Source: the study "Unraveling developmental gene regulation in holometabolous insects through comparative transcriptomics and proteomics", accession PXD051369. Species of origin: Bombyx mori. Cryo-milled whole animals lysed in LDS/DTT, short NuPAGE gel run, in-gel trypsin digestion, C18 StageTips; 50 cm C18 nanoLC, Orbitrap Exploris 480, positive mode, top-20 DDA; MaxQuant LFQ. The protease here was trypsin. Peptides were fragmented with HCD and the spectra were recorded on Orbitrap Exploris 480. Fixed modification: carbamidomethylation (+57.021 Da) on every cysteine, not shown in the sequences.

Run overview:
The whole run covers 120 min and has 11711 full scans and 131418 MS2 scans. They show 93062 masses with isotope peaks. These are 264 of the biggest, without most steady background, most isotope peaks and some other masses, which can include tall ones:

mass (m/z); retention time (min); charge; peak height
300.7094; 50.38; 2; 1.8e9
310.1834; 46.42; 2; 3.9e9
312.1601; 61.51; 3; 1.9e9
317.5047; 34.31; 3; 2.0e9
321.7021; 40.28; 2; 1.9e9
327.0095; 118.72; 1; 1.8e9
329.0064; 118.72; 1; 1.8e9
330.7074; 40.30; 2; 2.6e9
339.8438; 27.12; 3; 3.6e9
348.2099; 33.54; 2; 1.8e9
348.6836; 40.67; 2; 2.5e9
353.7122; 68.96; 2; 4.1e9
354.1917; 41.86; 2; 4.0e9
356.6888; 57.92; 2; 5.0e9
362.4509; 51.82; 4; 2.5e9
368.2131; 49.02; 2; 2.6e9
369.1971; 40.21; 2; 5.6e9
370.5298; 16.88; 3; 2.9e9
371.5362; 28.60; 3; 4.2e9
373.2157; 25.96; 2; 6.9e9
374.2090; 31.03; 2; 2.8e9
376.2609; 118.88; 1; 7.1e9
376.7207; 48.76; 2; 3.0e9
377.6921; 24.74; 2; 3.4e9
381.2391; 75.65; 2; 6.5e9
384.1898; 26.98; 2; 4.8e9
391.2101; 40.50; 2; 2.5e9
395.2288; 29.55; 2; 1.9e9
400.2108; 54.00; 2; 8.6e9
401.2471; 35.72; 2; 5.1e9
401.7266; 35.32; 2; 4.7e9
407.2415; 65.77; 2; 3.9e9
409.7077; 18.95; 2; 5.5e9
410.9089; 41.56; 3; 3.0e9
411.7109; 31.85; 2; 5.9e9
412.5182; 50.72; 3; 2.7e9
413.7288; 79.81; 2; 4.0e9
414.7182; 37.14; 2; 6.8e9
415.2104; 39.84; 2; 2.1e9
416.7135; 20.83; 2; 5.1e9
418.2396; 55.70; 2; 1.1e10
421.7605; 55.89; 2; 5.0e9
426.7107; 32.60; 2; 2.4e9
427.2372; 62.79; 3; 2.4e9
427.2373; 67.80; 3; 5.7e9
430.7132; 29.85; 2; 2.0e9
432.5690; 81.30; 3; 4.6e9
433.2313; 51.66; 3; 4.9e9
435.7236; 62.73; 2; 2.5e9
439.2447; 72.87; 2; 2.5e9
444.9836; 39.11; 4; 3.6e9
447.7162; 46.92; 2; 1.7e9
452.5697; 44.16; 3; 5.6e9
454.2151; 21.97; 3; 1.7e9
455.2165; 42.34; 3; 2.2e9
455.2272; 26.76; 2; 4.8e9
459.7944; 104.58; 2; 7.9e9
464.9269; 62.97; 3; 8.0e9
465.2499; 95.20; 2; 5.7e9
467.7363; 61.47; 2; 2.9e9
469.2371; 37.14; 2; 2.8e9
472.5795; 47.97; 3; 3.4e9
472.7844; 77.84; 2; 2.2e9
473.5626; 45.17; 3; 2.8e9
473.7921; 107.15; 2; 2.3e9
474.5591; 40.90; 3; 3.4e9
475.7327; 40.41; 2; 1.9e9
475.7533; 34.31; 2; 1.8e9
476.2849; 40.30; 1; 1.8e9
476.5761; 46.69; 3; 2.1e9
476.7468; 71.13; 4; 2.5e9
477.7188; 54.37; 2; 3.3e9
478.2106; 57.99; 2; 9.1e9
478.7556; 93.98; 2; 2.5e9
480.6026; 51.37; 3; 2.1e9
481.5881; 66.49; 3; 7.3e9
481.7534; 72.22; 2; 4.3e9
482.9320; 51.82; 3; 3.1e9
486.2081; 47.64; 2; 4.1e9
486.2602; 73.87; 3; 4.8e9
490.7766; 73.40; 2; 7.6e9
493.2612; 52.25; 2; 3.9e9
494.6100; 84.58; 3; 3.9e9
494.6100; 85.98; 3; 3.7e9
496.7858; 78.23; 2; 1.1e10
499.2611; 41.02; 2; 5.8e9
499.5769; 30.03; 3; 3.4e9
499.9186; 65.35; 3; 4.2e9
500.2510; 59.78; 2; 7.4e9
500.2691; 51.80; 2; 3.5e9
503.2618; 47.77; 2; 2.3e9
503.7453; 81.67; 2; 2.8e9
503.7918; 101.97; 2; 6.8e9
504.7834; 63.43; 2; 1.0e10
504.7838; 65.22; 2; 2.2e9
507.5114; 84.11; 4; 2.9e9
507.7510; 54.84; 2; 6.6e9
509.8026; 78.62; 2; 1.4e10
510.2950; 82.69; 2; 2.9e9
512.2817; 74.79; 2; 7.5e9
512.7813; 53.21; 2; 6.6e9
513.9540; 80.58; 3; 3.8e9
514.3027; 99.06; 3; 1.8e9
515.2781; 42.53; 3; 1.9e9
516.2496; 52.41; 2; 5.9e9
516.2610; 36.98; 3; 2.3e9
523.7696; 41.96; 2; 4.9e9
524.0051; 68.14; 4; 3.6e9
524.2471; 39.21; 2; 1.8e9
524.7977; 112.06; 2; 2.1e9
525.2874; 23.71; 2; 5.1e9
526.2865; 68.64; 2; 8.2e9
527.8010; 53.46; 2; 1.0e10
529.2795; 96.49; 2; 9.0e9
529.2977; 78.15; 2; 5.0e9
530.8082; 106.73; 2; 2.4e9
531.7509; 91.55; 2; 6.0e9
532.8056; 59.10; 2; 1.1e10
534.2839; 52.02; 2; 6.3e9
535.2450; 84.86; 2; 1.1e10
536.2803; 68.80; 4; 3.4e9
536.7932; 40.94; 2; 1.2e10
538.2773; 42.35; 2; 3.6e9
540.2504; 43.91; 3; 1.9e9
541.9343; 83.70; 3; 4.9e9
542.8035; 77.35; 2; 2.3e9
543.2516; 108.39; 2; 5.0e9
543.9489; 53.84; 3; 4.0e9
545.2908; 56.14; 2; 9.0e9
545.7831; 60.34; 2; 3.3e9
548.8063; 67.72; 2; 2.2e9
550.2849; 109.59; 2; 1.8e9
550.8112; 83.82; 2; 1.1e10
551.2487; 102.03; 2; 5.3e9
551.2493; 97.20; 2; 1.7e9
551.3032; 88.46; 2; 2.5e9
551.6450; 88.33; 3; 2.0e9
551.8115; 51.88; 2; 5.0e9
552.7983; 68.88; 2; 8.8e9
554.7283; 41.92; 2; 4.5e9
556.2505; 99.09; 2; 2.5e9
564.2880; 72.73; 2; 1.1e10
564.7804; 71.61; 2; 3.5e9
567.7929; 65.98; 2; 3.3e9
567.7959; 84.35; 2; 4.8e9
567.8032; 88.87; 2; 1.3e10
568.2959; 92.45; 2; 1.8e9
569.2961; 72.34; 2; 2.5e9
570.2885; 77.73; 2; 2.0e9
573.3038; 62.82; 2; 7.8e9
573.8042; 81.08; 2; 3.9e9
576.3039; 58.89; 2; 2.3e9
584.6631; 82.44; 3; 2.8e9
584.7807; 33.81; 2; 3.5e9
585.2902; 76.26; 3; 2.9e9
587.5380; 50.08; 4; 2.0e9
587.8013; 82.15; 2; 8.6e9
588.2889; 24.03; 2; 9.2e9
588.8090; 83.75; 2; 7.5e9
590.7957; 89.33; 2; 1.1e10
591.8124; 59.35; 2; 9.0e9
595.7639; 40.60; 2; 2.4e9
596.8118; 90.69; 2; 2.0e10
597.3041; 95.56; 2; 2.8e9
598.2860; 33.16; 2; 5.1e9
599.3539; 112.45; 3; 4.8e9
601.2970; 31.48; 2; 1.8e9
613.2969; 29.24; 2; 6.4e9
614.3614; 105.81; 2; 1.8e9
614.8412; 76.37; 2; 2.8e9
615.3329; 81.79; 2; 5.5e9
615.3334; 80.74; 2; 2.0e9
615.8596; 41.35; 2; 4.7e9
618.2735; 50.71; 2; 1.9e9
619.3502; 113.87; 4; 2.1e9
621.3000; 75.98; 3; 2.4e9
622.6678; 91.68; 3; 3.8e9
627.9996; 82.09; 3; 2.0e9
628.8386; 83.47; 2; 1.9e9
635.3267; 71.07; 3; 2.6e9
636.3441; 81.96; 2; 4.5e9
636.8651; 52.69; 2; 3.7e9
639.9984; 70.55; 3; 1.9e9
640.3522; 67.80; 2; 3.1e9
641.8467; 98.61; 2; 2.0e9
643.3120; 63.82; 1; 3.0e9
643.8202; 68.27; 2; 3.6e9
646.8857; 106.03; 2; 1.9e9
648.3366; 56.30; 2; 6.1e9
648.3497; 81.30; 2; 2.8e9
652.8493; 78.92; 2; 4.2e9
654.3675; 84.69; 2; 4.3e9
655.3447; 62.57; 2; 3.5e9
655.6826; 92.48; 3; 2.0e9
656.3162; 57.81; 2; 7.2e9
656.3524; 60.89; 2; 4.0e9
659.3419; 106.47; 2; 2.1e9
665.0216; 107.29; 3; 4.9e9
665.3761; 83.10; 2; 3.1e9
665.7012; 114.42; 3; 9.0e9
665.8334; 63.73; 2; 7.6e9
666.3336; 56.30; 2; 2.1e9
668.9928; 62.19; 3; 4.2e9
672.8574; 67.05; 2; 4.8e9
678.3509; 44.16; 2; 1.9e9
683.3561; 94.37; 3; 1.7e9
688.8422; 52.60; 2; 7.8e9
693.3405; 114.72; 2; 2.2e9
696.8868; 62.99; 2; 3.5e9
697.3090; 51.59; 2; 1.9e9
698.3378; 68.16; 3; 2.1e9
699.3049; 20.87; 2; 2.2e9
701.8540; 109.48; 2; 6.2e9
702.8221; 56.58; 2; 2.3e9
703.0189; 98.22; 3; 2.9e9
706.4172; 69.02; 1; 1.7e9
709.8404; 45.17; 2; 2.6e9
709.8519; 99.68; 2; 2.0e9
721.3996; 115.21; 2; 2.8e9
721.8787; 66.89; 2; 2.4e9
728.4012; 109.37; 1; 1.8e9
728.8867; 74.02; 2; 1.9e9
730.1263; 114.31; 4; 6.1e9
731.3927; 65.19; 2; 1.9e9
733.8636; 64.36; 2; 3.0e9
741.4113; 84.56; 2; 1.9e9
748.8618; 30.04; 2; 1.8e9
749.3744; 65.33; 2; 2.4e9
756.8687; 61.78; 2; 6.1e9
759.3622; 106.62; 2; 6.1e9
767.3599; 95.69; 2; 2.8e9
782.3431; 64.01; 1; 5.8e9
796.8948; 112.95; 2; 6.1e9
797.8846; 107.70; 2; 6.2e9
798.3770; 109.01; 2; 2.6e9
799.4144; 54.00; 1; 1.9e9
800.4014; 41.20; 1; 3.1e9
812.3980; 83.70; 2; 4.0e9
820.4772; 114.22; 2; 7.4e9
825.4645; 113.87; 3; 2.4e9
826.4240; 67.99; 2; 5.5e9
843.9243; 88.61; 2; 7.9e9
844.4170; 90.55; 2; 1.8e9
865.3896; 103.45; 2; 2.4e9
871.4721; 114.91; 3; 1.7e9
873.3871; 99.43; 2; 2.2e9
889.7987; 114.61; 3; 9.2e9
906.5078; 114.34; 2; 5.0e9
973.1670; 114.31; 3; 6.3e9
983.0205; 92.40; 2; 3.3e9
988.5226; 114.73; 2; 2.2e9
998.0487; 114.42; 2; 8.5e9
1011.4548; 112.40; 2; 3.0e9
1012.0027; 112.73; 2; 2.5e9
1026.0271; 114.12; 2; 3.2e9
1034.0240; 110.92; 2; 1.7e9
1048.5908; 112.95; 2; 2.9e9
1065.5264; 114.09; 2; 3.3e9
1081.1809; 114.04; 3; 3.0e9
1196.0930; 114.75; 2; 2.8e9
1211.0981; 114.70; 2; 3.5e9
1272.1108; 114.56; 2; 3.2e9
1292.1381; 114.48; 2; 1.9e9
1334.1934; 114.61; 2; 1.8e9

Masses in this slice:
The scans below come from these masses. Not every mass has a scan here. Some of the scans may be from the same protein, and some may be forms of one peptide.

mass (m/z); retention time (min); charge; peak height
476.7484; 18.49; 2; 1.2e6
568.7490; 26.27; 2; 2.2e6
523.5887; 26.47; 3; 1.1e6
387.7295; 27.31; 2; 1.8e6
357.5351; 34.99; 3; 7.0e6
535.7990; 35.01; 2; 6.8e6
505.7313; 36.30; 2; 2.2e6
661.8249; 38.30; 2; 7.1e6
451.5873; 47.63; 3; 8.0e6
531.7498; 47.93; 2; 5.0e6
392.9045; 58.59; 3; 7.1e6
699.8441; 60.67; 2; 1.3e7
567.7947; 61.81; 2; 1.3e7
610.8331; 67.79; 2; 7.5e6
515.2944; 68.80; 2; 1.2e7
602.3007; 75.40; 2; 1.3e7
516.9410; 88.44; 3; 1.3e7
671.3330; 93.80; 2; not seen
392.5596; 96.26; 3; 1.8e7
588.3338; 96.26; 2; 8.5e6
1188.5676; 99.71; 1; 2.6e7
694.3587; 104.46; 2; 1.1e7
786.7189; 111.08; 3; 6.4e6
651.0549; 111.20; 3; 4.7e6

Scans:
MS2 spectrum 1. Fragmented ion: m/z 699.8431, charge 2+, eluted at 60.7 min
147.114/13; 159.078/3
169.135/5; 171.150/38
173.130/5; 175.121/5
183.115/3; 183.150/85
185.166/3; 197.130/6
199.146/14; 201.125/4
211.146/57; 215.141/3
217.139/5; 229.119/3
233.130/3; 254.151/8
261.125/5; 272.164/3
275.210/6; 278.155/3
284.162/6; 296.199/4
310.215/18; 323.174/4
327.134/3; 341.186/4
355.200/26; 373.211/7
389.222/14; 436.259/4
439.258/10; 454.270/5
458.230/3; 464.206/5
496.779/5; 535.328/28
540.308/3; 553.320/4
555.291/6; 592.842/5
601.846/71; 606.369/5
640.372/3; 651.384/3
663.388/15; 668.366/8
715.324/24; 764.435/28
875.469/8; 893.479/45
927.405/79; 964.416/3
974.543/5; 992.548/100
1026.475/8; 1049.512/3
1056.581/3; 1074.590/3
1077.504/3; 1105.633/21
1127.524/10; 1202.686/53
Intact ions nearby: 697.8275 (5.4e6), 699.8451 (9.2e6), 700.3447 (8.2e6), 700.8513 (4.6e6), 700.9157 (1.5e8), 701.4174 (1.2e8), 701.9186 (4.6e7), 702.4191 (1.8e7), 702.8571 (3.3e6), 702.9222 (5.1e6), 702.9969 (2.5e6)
Ranked matches:
1. ASITVPDCPGPER | confident
Ion assignments: 927.41 (y_8); 355.20 (b_4-H2O); 715.32 (y_6); 1127.52 (y_10); 254.15 (b_3-H2O); 1026.48 (y_9); 373.21 (b_4); 555.29 (y_5); 175.12 (y_1); 464.21 (y_8++); 454.27 (b_5-H2O); 159.08 (b_2); 272.16 (b_3); 1077.50 (b_11-H2O)

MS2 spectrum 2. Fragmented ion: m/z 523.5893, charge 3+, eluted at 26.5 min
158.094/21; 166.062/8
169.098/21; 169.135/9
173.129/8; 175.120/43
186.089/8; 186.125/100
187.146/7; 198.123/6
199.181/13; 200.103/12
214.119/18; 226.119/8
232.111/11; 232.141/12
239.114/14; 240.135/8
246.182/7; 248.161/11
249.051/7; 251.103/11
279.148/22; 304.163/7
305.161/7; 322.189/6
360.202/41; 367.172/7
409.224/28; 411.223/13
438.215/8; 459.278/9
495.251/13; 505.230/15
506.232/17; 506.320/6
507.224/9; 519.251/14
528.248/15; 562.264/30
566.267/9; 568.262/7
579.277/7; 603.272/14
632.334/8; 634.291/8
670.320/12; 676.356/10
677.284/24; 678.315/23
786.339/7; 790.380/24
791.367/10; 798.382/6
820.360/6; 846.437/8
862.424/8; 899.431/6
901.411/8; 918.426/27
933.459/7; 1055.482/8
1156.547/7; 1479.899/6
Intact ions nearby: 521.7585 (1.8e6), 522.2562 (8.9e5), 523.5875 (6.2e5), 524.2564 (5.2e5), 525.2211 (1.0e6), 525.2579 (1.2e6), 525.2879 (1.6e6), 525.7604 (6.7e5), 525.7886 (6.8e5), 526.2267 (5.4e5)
Ranked matches:
1. NVAQTHQIDSN(deam)GQR | confident
Ion assignments: 186.13 (a_2); 175.12 (y_1); 360.20 (y_3); 562.26 (y_5); 918.43 (y_8); 790.38 (y_7); 677.28 (y_6); 678.32 (y_12++); 158.09 (y_1-NH3); 214.12 (b_2); 528.25 (y_9++); 239.11 (internal-TH); 519.25 (y_9-H2O++); 495.25 (b_9-H2O++); 200.10 (internal-AQ); 186.09 (internal-GQ); 1055.48 (y_9); 438.22 (b_8-NH3++); 901.41 (y_8-NH3); 634.29 (b_6-NH3); 1156.55 (y_10); 367.17 (internal-QTH)

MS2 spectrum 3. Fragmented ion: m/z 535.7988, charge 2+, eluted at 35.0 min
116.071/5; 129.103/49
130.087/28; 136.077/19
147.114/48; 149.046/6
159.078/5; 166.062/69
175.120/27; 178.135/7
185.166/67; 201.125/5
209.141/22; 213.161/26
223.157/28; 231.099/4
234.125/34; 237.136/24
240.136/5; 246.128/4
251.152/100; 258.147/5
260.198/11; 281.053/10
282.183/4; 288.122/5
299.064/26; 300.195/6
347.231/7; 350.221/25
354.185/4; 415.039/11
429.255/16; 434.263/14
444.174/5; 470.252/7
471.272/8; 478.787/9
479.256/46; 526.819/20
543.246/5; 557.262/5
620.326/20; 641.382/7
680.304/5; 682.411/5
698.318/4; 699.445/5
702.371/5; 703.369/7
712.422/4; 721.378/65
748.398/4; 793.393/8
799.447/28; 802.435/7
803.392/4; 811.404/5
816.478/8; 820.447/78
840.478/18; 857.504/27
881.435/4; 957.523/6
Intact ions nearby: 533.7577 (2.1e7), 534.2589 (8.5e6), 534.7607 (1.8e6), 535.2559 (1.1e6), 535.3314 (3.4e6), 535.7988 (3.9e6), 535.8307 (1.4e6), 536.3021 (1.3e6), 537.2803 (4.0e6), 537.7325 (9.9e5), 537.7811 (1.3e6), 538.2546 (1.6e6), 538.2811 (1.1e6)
Ranked matches:
1. IHVTGESSIK | confident
Ion assignments: 251.15 (b_2); 820.45 (y_8); 721.38 (y_7); 129.10 (y_1-H2O); 147.11 (y_1); 479.26 (y_9++); 223.16 (a_2); 130.09 (y_1-NH3); 350.22 (b_3); 237.14 (internal-HV); 209.14 (internal-HV-CO); 620.33 (y_6); 434.26 (y_4); 260.20 (y_2); 793.39 (b_8-H2O); 802.44 (y_8-H2O); 347.23 (y_3); 470.25 (y_9-H2O++); 703.37 (y_7-H2O); 240.14 (internal-VTG-H2O); 811.40 (b_8); 159.08 (internal-TG); 201.13 (internal-VT); 258.15 (internal-VTG); 288.12 (internal-TGE)

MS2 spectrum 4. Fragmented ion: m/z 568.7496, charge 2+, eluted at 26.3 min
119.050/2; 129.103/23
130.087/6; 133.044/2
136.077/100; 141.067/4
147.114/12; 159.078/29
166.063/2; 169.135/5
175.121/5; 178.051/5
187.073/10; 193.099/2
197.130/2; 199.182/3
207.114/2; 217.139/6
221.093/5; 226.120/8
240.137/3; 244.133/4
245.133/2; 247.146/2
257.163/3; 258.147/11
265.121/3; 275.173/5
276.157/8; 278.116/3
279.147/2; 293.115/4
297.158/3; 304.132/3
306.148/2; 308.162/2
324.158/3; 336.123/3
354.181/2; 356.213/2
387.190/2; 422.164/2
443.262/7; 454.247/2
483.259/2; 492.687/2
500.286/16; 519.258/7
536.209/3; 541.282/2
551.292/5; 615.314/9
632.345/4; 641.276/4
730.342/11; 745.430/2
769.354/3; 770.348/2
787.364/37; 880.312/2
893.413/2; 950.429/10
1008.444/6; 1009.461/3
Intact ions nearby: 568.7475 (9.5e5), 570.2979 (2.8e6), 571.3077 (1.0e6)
Ranked matches:
1. DAYGDDGPAQK | confident
Ion assignments: 136.08 (imm Y); 787.36 (y_8); 159.08 (a_2); 129.10 (y_1-H2O); 500.29 (y_5); 147.11 (y_1); 730.34 (y_7); 258.15 (y_2-NH3); 187.07 (b_2); 950.43 (y_9); 615.31 (y_6); 226.12 (internal-GPA); 443.26 (y_4); 130.09 (y_1-NH3); 275.17 (y_2); 221.09 (internal-YG); 336.12 (internal-YGD); 769.35 (y_8-H2O); 297.16 (internal-PAQ); 257.16 (y_2-H2O); 354.18 (internal-GPAQ); 193.10 (internal-YG-CO); 483.26 (y_5-NH3); 308.16 (y_6++)

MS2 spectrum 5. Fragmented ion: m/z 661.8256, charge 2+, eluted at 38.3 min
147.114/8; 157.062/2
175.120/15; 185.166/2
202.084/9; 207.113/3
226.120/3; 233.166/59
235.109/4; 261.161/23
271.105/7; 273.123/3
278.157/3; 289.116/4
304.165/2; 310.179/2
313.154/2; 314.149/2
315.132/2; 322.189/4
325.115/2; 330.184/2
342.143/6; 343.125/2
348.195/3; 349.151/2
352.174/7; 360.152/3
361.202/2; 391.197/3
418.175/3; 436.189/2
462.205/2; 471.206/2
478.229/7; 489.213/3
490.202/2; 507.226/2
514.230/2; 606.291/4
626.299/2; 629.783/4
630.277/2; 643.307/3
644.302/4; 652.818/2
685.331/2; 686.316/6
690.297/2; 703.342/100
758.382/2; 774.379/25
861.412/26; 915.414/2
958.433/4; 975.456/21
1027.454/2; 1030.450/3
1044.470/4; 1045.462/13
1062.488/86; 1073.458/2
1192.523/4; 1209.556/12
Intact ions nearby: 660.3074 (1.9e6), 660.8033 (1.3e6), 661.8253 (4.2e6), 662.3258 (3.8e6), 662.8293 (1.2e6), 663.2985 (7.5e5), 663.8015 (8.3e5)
Ranked matches:
1. IFSNSAPQSSER | confident
Ion assignments: 703.34 (y_6); 1062.49 (y_10); 233.17 (a_2); 861.41 (y_8); 774.38 (y_7); 261.16 (b_2); 975.46 (y_9); 175.12 (y_1); 1045.46 (y_10-NH3); 1209.56 (y_11); 202.08 (internal-SN); 352.17 (y_6++); 478.23 (y_4); 271.11 (internal-SNS-H2O); 686.32 (y_6-NH3); 1044.47 (y_10-H2O); 958.43 (y_9-NH3); 289.12 (internal-SNS); 606.29 (y_5); 235.11 (internal-FS); 1192.52 (y_11-NH3); 348.20 (b_3); 226.12 (internal-PQ); 207.11 (internal-FS-CO); 391.20 (y_3); 360.15 (internal-SNSA); 273.12 (internal-NSA); 685.33 (y_6-H2O); 652.82 (parent-H2O++); 330.18 (b_3-H2O); 349.15 (internal-FSN); 313.15 (internal-PQS); 436.19 (internal-FSNS); 304.17 (y_2)

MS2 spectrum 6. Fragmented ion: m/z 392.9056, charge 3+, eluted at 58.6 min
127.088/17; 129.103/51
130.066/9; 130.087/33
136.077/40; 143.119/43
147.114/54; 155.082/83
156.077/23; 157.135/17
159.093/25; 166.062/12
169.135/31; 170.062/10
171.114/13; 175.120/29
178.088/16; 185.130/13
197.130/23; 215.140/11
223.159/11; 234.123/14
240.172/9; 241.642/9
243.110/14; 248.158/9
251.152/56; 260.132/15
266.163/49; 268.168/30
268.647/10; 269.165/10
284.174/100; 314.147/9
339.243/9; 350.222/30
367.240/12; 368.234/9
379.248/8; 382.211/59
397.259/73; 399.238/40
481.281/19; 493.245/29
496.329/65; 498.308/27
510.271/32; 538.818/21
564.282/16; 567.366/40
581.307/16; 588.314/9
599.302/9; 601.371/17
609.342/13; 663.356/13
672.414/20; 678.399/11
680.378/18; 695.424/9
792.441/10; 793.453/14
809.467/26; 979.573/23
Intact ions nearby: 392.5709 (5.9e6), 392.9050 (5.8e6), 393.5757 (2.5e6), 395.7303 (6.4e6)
Ranked matches:
1. VPGLNQAVLHK selected as M+1 | confident
Ion assignments: 284.17 (y_2); 397.26 (y_3); 496.33 (y_4); 382.21 (internal-PGLN); 147.11 (y_1); 129.10 (y_1-H2O); 266.16 (y_2-H2O); 567.37 (y_5); 130.09 (y_1-NH3); 510.27 (internal-PGLNQ); 169.14 (a_2); 268.17 (internal-PGL); 350.22 (internal-VLH); 809.47 (y_7); 979.57 (y_9); 197.13 (b_2); 538.82 (y_10++); 481.28 (b_5); 680.38 (b_7); 581.31 (internal-PGLNQA); 663.36 (b_7-NH3); 609.34 (b_6); 367.24 (b_4); 678.40 (y_6-NH3); 792.44 (y_7-NH3); 695.42 (y_6); 314.15 (internal-NQA); 339.24 (a_4); 379.25 (y_3-H2O)

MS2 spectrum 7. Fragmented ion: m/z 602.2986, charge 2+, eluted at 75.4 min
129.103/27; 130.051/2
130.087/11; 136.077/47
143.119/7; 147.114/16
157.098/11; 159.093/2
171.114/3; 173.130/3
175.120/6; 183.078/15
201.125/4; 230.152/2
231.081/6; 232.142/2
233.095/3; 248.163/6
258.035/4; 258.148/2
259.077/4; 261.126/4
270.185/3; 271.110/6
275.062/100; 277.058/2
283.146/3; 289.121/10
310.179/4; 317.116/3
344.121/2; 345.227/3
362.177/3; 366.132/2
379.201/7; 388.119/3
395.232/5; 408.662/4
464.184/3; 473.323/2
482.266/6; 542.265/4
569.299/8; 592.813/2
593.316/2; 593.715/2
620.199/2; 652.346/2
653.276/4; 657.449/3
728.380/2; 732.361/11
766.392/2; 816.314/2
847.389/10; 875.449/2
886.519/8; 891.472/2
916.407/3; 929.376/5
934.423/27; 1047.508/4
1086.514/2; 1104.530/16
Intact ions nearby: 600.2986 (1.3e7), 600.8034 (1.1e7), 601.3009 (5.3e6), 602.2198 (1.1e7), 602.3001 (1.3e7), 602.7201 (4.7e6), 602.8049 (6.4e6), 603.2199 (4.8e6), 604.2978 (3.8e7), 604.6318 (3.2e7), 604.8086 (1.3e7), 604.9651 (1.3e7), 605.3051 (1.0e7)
Ranked matches:
1. VGLSDYSSFTK | probable
Ion assignments: 136.08 (imm Y); 129.10 (a_2); 934.42 (y_8); 147.11 (y_1); 1104.53 (y_10); 732.36 (y_6); 130.09 (y_1-NH3); 157.10 (b_2); 847.39 (y_7); 569.30 (y_5); 143.12 (internal-GL-CO); 248.16 (y_2); 482.27 (y_4); 395.23 (y_3); 1047.51 (y_9); 201.13 (internal-LS); 173.13 (internal-LS-CO); 171.11 (internal-GL); 916.41 (y_8-H2O); 270.19 (b_3); 258.15 (internal-GLS); 1086.51 (y_10-H2O); 230.15 (y_2-H2O); 366.13 (internal-SDY)

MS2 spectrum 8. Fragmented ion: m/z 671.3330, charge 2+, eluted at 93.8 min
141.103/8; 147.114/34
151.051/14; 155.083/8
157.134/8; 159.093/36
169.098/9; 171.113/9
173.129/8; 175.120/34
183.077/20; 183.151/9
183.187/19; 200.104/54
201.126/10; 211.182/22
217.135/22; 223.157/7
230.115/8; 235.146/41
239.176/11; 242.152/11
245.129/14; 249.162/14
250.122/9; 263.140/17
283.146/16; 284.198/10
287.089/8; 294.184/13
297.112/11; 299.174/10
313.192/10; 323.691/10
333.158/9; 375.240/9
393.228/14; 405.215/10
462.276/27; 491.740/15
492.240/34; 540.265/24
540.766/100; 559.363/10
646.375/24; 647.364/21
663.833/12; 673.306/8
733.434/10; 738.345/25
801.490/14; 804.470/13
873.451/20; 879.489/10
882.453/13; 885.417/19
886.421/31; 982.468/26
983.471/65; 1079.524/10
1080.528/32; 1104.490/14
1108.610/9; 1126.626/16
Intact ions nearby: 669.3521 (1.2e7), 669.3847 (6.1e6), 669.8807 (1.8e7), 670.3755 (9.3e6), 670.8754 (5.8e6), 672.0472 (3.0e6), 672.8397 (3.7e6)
Ranked matches:
1. YVPPFTEDAFR | confident
Ion assignments: 235.15 (a_2); 175.12 (y_1); 982.47 (y_8); 738.35 (y_6); 540.27 (y_9++); 885.42 (y_7); 263.14 (b_2); 491.74 (y_8++); 245.13 (b_2-H2O); 393.23 (y_3); 294.18 (internal-VPP); 1079.52 (y_9)

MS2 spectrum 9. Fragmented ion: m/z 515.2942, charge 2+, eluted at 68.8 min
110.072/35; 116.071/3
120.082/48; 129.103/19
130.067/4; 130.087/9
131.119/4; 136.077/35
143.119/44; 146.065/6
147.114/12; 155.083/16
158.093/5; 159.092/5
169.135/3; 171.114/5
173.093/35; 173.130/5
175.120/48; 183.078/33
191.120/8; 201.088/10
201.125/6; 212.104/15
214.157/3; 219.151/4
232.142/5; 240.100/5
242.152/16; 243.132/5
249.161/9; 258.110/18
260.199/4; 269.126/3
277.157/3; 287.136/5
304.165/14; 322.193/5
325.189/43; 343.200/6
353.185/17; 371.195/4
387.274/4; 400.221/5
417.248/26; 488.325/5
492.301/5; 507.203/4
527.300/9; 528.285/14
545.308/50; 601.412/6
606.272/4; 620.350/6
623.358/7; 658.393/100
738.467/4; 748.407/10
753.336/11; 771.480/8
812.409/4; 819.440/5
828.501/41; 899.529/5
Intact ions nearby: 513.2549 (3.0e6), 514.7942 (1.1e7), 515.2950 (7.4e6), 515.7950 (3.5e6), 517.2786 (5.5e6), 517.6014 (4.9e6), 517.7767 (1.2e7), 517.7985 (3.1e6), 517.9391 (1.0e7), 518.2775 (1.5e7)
Ranked matches:
1. EAGILQIER selected as M+1 | confident
Ion assignments: 658.39 (y_5); 545.31 (y_4); 175.12 (y_1); 143.12 (internal-GI-CO); 828.50 (y_7); 173.09 (a_2); 183.08 (b_2-H2O); 417.25 (y_3); 258.11 (b_3); 353.19 (b_4-H2O); 242.15 (internal-LQ); 528.29 (y_4-NH3); 304.17 (y_2); 201.09 (b_2); 527.30 (y_4-H2O); 771.48 (y_6); 343.20 (a_4); 899.53 (y_8); 171.11 (internal-GI); 400.22 (y_3-NH3); 158.09 (y_1-NH3); 287.14 (y_2-NH3); 240.10 (b_3-H2O); 371.20 (b_4); 214.16 (internal-LQ-CO)

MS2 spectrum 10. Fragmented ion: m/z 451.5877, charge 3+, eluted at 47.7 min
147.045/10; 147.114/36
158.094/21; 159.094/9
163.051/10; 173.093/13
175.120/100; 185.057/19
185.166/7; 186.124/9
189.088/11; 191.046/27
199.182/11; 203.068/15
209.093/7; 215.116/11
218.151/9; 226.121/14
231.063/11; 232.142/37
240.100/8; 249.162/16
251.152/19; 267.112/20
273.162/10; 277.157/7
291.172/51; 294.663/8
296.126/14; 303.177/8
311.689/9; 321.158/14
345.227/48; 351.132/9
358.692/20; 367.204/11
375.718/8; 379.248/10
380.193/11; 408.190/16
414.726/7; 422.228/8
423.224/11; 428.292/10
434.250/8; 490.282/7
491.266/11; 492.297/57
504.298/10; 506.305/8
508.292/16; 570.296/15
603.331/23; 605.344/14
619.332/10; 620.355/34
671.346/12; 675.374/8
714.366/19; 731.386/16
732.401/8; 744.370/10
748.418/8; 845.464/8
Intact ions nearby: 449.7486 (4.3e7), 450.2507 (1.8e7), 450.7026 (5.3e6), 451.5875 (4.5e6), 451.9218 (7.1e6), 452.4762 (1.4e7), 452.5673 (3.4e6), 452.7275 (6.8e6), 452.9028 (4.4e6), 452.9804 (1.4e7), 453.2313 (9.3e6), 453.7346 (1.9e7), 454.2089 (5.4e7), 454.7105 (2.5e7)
Ranked matches:
1. KLHEPQQFLGR | confident
Ion assignments: 175.12 (y_1); 492.30 (y_4); 345.23 (y_3); 232.14 (y_2); 620.36 (y_5); 603.33 (y_5-NH3); 158.09 (y_1-NH3); 358.69 (b_6-NH3++); 267.11 (internal-HE); 251.15 (internal-LH); 731.39 (y_6-NH3); 508.29 (b_4); 226.12 (internal-PQ); 605.34 (b_5); 380.19 (internal-LHE); 367.20 (b_6++); 215.12 (y_2-NH3); 491.27 (b_4-NH3); 379.25 (b_3); 303.18 (b_5++); 748.42 (y_6); 294.66 (b_5-NH3++); 422.23 (b_7-H2O++); 845.46 (y_7); 414.73 (y_7-NH3++); 490.28 (b_4-H2O)

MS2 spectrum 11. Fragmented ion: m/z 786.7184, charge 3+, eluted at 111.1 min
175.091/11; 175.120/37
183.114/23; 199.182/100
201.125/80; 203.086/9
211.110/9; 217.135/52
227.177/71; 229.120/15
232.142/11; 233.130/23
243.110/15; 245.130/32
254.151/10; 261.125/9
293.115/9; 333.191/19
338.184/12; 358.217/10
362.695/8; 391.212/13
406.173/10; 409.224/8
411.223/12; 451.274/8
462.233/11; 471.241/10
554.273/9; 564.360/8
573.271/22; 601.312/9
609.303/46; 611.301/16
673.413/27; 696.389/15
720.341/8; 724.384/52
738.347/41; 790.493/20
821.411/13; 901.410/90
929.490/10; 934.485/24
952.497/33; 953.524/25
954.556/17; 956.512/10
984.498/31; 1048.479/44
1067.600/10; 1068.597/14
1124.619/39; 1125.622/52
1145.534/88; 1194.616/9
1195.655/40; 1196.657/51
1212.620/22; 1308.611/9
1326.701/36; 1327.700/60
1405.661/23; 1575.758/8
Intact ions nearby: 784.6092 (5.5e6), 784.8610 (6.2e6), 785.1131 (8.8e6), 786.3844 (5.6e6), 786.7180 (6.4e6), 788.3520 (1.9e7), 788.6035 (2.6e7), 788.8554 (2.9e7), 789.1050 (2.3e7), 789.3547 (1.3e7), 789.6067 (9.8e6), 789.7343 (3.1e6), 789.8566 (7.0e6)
Ranked matches:
1. EVPGVHYGLPYPFYEFETGR selected as M+1 | confident
Ion assignments: 901.41 (y_7); 1145.53 (y_9); 201.13 (a_2); 609.30 (y_5); 1048.48 (y_8); 738.35 (y_6); 175.12 (y_1); 952.50 (b_9); 934.49 (b_9-H2O); 1405.66 (y_11); 1212.62 (b_11); 573.27 (y_9++); 333.19 (y_3); 611.30 (internal-PGVHYG); 229.12 (b_2); 391.21 (internal-PGVH); 232.14 (y_2); 462.23 (y_4); 254.15 (internal-VPG); 471.24 (internal-HYGL); 554.27 (internal-PGVHY); 211.11 (b_2-H2O); 601.31 (b_6-H2O); 1575.76 (y_13); 720.34 (y_6-H2O)

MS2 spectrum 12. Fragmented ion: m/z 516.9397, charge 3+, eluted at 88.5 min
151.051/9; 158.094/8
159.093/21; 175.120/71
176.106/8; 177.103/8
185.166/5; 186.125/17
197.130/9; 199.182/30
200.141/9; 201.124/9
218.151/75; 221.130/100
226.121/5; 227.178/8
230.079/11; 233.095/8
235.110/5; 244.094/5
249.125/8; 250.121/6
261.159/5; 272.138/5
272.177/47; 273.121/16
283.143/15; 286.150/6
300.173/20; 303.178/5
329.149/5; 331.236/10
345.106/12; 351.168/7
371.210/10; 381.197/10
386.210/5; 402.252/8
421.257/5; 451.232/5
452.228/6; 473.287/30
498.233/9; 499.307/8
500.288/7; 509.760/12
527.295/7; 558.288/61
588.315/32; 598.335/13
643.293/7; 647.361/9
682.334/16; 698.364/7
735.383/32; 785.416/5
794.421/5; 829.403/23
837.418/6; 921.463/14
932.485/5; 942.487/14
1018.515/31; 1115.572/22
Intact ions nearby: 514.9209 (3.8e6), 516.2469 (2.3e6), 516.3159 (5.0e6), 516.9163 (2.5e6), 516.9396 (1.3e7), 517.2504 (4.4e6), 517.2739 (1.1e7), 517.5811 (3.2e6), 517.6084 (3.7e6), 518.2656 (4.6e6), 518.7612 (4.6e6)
Ranked matches:
1. TFGKPPWFDAVQR | confident
Ion assignments: 221.13 (a_2); 175.12 (y_1); 558.29 (y_9++); 735.38 (y_6); 588.32 (y_5); 1018.52 (y_8); 473.29 (y_4); 1115.57 (y_9); 159.09 (imm W); 186.13 (internal-GK); 921.46 (y_7); 509.76 (y_8++); 381.20 (internal-PPW); 249.13 (b_2); 158.09 (y_1-NH3); 402.25 (y_3); 643.29 (internal-PPWFD); 452.23 (y_7-H2O++); 286.15 (y_2-NH3); 303.18 (y_2)

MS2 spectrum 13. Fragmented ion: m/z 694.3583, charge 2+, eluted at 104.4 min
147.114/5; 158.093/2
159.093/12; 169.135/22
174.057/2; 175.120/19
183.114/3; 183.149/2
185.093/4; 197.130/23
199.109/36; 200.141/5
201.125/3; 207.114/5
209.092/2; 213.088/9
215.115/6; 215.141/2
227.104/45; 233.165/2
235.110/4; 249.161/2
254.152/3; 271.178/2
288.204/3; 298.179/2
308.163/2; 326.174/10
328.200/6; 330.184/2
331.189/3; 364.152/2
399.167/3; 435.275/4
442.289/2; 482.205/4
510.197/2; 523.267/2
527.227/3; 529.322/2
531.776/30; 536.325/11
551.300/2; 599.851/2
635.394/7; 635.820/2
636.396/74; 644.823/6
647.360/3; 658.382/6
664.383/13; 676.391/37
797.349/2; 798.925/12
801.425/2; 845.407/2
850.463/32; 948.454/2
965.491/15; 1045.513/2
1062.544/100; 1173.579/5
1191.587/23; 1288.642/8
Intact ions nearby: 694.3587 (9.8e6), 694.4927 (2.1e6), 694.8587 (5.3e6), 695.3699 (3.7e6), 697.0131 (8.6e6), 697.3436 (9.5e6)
Ranked matches:
1. VPEPDWQTFIR | confident
Ion assignments: 1062.54 (y_8); 227.10 (internal-PE); 199.11 (internal-PE-CO); 850.46 (y_6); 531.78 (y_8++); 1191.59 (y_9); 197.13 (b_2); 169.14 (a_2); 175.12 (y_1); 965.49 (y_7); 664.38 (y_5); 159.09 (imm W); 536.33 (y_4); 326.17 (b_3); 213.09 (internal-PD); 1288.64 (y_10); 644.82 (y_10++); 1173.58 (y_9-H2O); 435.28 (y_3); 185.09 (internal-PD-CO); 288.20 (y_2); 647.36 (y_5-NH3); 399.17 (internal-PDW); 527.23 (internal-PDWQ); 1045.51 (y_8-NH3); 523.27 (y_8-NH3++); 635.82 (y_10-H2O++); 271.18 (y_2-NH3); 298.18 (a_3); 209.09 (internal-PE-H2O); 158.09 (y_1-NH3); 308.16 (b_3-H2O)

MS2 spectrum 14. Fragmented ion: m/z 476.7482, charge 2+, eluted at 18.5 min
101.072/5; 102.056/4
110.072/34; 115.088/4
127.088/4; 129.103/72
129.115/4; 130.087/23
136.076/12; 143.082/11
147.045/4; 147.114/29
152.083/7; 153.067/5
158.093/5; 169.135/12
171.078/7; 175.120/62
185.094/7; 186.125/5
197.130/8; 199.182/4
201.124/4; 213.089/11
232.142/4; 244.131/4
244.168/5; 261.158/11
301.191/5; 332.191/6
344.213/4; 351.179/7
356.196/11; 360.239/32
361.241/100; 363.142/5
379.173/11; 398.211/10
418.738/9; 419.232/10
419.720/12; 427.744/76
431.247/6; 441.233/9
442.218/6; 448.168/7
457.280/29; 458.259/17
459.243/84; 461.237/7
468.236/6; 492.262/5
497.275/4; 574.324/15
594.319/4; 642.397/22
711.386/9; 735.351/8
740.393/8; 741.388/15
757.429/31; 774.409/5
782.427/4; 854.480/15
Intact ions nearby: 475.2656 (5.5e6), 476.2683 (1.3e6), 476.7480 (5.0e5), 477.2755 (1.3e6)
Ranked matches: no peptide assigned

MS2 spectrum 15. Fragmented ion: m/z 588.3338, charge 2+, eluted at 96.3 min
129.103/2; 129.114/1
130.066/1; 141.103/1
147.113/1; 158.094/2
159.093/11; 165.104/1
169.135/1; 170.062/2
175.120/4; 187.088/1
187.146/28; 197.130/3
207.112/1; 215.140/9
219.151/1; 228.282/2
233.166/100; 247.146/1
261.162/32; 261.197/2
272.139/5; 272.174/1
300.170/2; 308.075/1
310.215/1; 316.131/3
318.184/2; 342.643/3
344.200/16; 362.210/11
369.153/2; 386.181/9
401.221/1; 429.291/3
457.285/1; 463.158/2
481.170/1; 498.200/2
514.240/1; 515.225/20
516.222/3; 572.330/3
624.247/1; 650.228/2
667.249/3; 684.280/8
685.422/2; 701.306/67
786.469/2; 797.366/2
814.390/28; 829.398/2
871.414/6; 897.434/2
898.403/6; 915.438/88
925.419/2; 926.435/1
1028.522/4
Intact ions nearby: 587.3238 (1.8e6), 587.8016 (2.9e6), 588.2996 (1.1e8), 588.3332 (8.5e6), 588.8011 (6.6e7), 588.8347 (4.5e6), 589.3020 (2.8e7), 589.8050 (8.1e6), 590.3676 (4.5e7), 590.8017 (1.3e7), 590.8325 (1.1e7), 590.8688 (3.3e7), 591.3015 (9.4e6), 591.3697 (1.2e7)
Ranked matches:
1. LFETLFIHR | probable
Ion assignments: 233.17 (a_2); 261.16 (b_2); 362.21 (a_3); 175.12 (y_1); 572.33 (y_4); 786.47 (y_6); 158.09 (y_1-NH3); 685.42 (y_5); 129.11 (imm R)

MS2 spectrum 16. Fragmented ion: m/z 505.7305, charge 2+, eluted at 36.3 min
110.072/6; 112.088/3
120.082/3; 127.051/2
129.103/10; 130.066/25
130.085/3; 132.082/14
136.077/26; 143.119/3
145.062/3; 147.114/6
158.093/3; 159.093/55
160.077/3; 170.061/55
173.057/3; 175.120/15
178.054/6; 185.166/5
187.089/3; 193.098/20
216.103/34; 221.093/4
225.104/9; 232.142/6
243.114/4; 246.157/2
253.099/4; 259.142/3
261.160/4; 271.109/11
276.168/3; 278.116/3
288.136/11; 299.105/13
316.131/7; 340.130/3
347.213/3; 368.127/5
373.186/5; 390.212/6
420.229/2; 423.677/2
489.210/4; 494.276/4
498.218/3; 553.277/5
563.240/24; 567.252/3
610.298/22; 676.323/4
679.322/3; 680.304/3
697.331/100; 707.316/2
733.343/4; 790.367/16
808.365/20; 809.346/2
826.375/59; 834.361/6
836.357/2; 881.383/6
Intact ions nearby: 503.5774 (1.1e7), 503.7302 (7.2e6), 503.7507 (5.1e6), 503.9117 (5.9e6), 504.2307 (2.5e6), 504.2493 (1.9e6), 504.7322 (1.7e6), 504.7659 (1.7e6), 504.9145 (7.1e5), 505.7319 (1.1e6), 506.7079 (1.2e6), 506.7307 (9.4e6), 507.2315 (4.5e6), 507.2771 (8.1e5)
Ranked matches:
1. GYGGLGGGCGR | probable
Ion assignments: 136.08 (imm Y); 563.24 (y_6); 193.10 (a_2); 790.37 (y_9); 175.12 (y_1); 232.14 (y_2); 221.09 (b_2); 733.34 (y_8); 676.32 (y_7); 278.12 (b_3); 158.09 (y_1-NH3); 112.09 (imm R-NH3)

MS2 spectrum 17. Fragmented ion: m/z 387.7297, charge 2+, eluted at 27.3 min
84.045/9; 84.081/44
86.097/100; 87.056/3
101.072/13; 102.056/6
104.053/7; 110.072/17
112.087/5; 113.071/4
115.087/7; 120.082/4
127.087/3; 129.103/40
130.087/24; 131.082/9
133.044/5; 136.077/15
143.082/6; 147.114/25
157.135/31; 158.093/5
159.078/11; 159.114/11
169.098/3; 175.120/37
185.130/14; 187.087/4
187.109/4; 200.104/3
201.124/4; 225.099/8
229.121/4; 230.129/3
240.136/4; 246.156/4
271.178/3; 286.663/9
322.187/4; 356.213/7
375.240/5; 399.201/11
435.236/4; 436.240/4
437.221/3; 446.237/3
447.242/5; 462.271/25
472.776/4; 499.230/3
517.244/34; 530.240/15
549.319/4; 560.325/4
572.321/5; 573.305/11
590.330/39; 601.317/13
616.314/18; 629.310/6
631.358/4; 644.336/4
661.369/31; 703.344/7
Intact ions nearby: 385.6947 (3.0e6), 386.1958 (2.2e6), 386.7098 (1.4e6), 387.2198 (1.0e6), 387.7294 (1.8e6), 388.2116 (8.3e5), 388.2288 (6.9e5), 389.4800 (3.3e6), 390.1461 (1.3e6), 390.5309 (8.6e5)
Ranked matches:
1. LAQSSIR | confident
Ion assignments: 86.10 (imm L/I); 590.33 (y_5); 175.12 (y_1); 157.14 (a_2); 661.37 (y_6); 462.27 (y_4); 185.13 (b_2); 101.07 (imm Q); 573.31 (y_5-NH3); 84.05 (imm Q-NH3); 286.66 (y_5-H2O++); 158.09 (y_1-NH3); 375.24 (y_3); 572.32 (y_5-H2O); 112.09 (imm R-NH3); 201.12 (internal-SI); 644.34 (y_6-NH3); 271.18 (y_2-NH3); 200.10 (internal-AQ)

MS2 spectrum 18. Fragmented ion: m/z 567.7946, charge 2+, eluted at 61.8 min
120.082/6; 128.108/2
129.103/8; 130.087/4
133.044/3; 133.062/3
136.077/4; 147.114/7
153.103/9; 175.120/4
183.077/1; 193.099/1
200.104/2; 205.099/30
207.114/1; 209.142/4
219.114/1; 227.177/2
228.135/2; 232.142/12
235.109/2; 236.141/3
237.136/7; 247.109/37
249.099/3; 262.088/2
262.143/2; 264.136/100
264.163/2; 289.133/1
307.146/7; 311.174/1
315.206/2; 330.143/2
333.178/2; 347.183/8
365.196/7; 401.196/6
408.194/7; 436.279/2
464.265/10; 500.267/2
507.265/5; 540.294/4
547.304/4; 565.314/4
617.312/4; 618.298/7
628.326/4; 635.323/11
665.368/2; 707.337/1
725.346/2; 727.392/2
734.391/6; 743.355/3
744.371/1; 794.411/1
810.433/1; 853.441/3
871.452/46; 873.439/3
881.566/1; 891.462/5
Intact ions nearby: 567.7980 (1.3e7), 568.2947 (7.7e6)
Ranked matches: unassigned

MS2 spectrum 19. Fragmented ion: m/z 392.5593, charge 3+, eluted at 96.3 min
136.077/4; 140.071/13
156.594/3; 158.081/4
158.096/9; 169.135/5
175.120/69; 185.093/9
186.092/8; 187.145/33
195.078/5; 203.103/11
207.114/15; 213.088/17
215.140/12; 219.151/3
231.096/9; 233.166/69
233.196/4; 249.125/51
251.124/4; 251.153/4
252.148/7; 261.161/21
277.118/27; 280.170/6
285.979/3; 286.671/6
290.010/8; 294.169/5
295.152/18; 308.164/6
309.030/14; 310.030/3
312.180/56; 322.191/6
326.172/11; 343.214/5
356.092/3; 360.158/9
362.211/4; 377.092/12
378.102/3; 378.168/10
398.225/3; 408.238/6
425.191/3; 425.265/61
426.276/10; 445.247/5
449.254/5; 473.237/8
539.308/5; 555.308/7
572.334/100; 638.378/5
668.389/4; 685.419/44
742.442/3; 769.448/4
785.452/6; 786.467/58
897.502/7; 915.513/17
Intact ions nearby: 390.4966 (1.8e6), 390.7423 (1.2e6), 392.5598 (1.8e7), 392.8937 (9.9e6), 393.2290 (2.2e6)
The same neutral mass as scan 15, in a different charge state and at about the same time. Shared peaks include scan 15's b_2, y_1, y_4, y_5 and y_6.
Ranked matches:
1. LFETLFIHR | confident
Ion assignments: 572.33 (y_4); 175.12 (y_1); 233.17 (a_2); 425.27 (y_3); 786.47 (y_6); 312.18 (y_2); 249.13 (internal-FE-CO); 685.42 (y_5); 187.15 (internal-TL-CO); 277.12 (internal-FE); 261.16 (b_2); 295.15 (y_2-NH3); 915.51 (y_7); 215.14 (internal-TL); 378.17 (internal-FET); 360.16 (internal-FET-H2O); 158.10 (y_1-NH3); 897.50 (y_7-H2O); 555.31 (y_4-NH3); 286.67 (y_4++); 408.24 (y_3-NH3); 343.21 (y_5++); 449.25 (y_7-H2O++); 294.17 (y_2-H2O); 769.45 (y_6-NH3); 251.15 (internal-IH); 362.21 (a_3); 668.39 (y_5-NH3); 156.59 (y_2++)

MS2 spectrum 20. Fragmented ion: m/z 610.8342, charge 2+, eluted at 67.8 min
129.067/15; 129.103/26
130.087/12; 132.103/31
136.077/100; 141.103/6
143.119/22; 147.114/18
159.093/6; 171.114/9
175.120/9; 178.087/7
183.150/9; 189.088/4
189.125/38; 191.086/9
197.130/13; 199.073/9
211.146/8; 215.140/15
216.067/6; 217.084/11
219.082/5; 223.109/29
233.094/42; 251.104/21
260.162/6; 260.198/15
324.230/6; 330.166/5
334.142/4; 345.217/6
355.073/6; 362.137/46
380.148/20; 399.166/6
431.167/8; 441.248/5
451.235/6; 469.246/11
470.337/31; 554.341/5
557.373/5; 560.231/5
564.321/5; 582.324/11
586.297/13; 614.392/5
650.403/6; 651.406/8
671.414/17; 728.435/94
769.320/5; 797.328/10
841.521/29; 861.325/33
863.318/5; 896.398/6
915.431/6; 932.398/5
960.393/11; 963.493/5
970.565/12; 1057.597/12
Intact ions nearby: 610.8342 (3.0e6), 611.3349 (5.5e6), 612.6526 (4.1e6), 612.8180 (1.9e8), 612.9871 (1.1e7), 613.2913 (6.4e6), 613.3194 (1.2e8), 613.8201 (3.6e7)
Ranked matches:
1. YSEIGGGSPILK | confident
Ion assignments: 136.08 (imm Y); 728.44 (y_8); 362.14 (b_3-H2O); 233.09 (b_2-H2O); 470.34 (y_4); 223.11 (a_2); 841.52 (y_9); 129.10 (y_1-H2O); 143.12 (internal-IG-CO); 251.10 (b_2); 380.15 (b_3); 147.11 (y_1); 671.41 (y_7); 260.20 (y_2); 970.57 (y_10); 1057.60 (y_11); 130.09 (y_1-NH3); 217.08 (internal-SE); 171.11 (internal-IG); 199.07 (internal-SE-H2O); 183.15 (internal-PI-CO); 211.15 (internal-PI); 324.23 (internal-PIL); 614.39 (y_6); 330.17 (internal-SEI); 557.37 (y_5); 189.09 (internal-SE-CO)

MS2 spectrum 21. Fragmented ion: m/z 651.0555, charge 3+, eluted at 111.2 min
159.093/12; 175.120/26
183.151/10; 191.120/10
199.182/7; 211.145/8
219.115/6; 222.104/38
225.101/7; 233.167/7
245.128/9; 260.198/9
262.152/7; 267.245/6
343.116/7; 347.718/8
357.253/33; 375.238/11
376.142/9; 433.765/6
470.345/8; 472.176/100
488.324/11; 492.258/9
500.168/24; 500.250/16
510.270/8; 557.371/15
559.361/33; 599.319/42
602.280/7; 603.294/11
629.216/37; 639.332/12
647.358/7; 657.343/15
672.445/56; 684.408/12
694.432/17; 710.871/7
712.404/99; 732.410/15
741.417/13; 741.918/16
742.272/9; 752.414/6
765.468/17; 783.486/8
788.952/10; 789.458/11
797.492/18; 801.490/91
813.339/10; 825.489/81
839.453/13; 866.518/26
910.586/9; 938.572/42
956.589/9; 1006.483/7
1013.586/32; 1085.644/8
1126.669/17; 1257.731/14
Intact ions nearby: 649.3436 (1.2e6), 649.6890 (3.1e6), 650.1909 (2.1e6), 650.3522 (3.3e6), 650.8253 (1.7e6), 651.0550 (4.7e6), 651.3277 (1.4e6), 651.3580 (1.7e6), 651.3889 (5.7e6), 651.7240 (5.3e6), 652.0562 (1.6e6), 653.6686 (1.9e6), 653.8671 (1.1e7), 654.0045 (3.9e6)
Ranked matches:
1. IRDDVLILFTAHSLPLK | confident
Ion assignments: 712.40 (b_6); 825.49 (b_7); 938.57 (b_8); 599.32 (b_5); 357.25 (y_3); 1013.59 (y_9); 866.52 (y_8); 797.49 (a_7); 694.43 (y_6); 765.47 (y_7); 1126.67 (y_10); 500.25 (b_4); 741.92 (b_13++ 13C); 732.41 (b_13-H2O++); 557.37 (y_5); 1257.73 (b_11); 741.42 (b_13++); 684.41 (a_6); 789.46 (b_14-H2O++ 13C); 788.95 (b_14-H2O++); 183.15 (internal-LP-CO); 260.20 (y_2); 211.15 (internal-LP); 347.72 (y_6++); 1085.64 (b_9); 225.10 (internal-HS); 433.77 (y_8++)

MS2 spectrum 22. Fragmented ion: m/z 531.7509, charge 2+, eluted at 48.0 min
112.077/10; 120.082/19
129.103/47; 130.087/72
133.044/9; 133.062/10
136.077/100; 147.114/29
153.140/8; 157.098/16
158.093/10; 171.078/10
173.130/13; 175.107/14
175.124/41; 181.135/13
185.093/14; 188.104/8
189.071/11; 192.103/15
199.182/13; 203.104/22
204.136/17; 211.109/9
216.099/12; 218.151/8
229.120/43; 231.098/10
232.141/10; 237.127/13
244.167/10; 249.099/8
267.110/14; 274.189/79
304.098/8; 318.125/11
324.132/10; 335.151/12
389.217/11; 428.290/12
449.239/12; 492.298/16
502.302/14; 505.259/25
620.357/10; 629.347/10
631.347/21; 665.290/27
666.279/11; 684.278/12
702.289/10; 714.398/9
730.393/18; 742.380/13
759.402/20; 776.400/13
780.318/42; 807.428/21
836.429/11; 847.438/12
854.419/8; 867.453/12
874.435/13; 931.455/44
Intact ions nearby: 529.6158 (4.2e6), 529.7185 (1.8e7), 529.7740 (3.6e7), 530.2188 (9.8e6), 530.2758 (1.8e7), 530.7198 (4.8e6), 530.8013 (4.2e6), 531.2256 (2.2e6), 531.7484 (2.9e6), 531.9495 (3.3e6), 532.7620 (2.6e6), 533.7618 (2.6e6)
Ranked matches:
1. MGDQELDVR | confident
Ion assignments: 274.19 (y_2); 931.46 (y_8); 631.35 (y_5); 759.40 (y_6); 502.30 (y_4); 874.44 (y_7); 742.38 (y_6-NH3); 189.07 (b_2); 389.22 (y_3); 158.09 (y_1-NH3); 304.10 (b_3)
Probably mixed in: EHGYQSIDCGICR (3+), giving 267.11 (b_2); 324.13 (b_3); 335.15 (y_2); 505.26 (y_4); 665.29 (y_5); 702.29 (b_6); 780.32 (y_6)

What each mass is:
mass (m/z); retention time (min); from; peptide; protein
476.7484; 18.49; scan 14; unlabelled; -
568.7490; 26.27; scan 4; DAYGDDGPAQK; K Homology domain-containing protein (A0A8R2DNQ0)
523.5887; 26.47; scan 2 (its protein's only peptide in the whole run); NVAQTHQIDSN(deam)GQR; Replication factor C subunit 3 (A0A8R1WLS6) (rests on one peptide)
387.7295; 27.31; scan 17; LAQSSIR; Pyruvate dehydrogenase phosphatase regulatory subunit, mitochondrial (A0A8R1WL89)
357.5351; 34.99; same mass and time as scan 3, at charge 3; IHVTGESSIK; very-long-chain enoyl-CoA reductase (A0A8R1WJD8)
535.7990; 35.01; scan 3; IHVTGESSIK; very-long-chain enoyl-CoA reductase (A0A8R1WJD8)
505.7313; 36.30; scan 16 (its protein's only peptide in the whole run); GYGGLGGGCGR; BmCho-79 (rests on one peptide)
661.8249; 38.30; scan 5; IFSNSAPQSSER; K Homology domain-containing protein (A0A8R2DNQ0)
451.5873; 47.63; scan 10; KLHEPQQFLGR; Pyruvate dehydrogenase phosphatase regulatory subunit, mitochondrial (A0A8R1WL89)
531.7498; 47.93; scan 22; MGDQELDVR; K Homology domain-containing protein (A0A8R2DNQ0)
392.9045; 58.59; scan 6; VPGLNQAVLHK selected as M+1; Pyruvate dehydrogenase phosphatase regulatory subunit, mitochondrial (A0A8R1WL89)
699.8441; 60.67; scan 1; ASITVPDCPGPER; K Homology domain-containing protein (A0A8R2DNQ0)
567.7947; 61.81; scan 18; unlabelled; -
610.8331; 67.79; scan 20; YSEIGGGSPILK; Ferrochelatase (A0A8R2LY39)
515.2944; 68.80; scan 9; EAGILQIER selected as M+1; Ferrochelatase (A0A8R2LY39)
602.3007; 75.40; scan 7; VGLSDYSSFTK; Pyruvate dehydrogenase phosphatase regulatory subunit, mitochondrial (A0A8R1WL89)
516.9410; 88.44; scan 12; TFGKPPWFDAVQR; Pyruvate dehydrogenase phosphatase regulatory subunit, mitochondrial (A0A8R1WL89)
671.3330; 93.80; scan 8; YVPPFTEDAFR; Ferrochelatase (A0A8R2LY39)
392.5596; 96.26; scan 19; LFETLFIHR; very-long-chain enoyl-CoA reductase (A0A8R1WJD8)
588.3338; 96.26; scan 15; LFETLFIHR; very-long-chain enoyl-CoA reductase (A0A8R1WJD8)
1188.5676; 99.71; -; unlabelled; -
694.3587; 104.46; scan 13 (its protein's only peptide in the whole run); VPEPDWQTFIR; Replication factor C subunit 3 (A0A8R1WLS6) (rests on one peptide)
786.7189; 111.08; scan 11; EVPGVHYGLPYPFYEFETGR selected as M+1; Pyruvate dehydrogenase phosphatase regulatory subunit, mitochondrial (A0A8R1WL89)
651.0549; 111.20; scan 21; IRDDVLILFTAHSLPLK; Ferrochelatase (A0A8R2LY39)

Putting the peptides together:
- Scans 1, 4, 5 and 22: 4 peptides of K Homology domain-containing protein (A0A8R2DNQ0). These scans cover residues 4-14, 52-64, 98-106 and 138-149 of its 393 residues.
- Scans 2 and 13: 2 peptides of Replication factor C subunit 3 (101735712, A0A8R1WLS6). These scans cover residues 114-127 and 246-256 of its 355 residues.
- Scans 3, 15 and 19: 2 peptides of very-long-chain enoyl-CoA reductase (101742899, A0A8R1WJD8). These scans cover residues 17-26 and 136-144 of its 300 residues.
- Scans 6, 7, 10, 11, 12 and 17: 6 peptides of Pyruvate dehydrogenase phosphatase regulatory subunit, mitochondrial (A0A8R1WL89). These scans cover residues 109-115, 349-359, 442-461, 511-523, 532-542 and 887-897 of its 901 residues.
- Scans 8, 9, 20 and 21: 4 peptides of Ferrochelatase (A0A8R2LY39). These scans cover residues 86-97, 128-138, 215-231 and 322-330 of its 396 residues.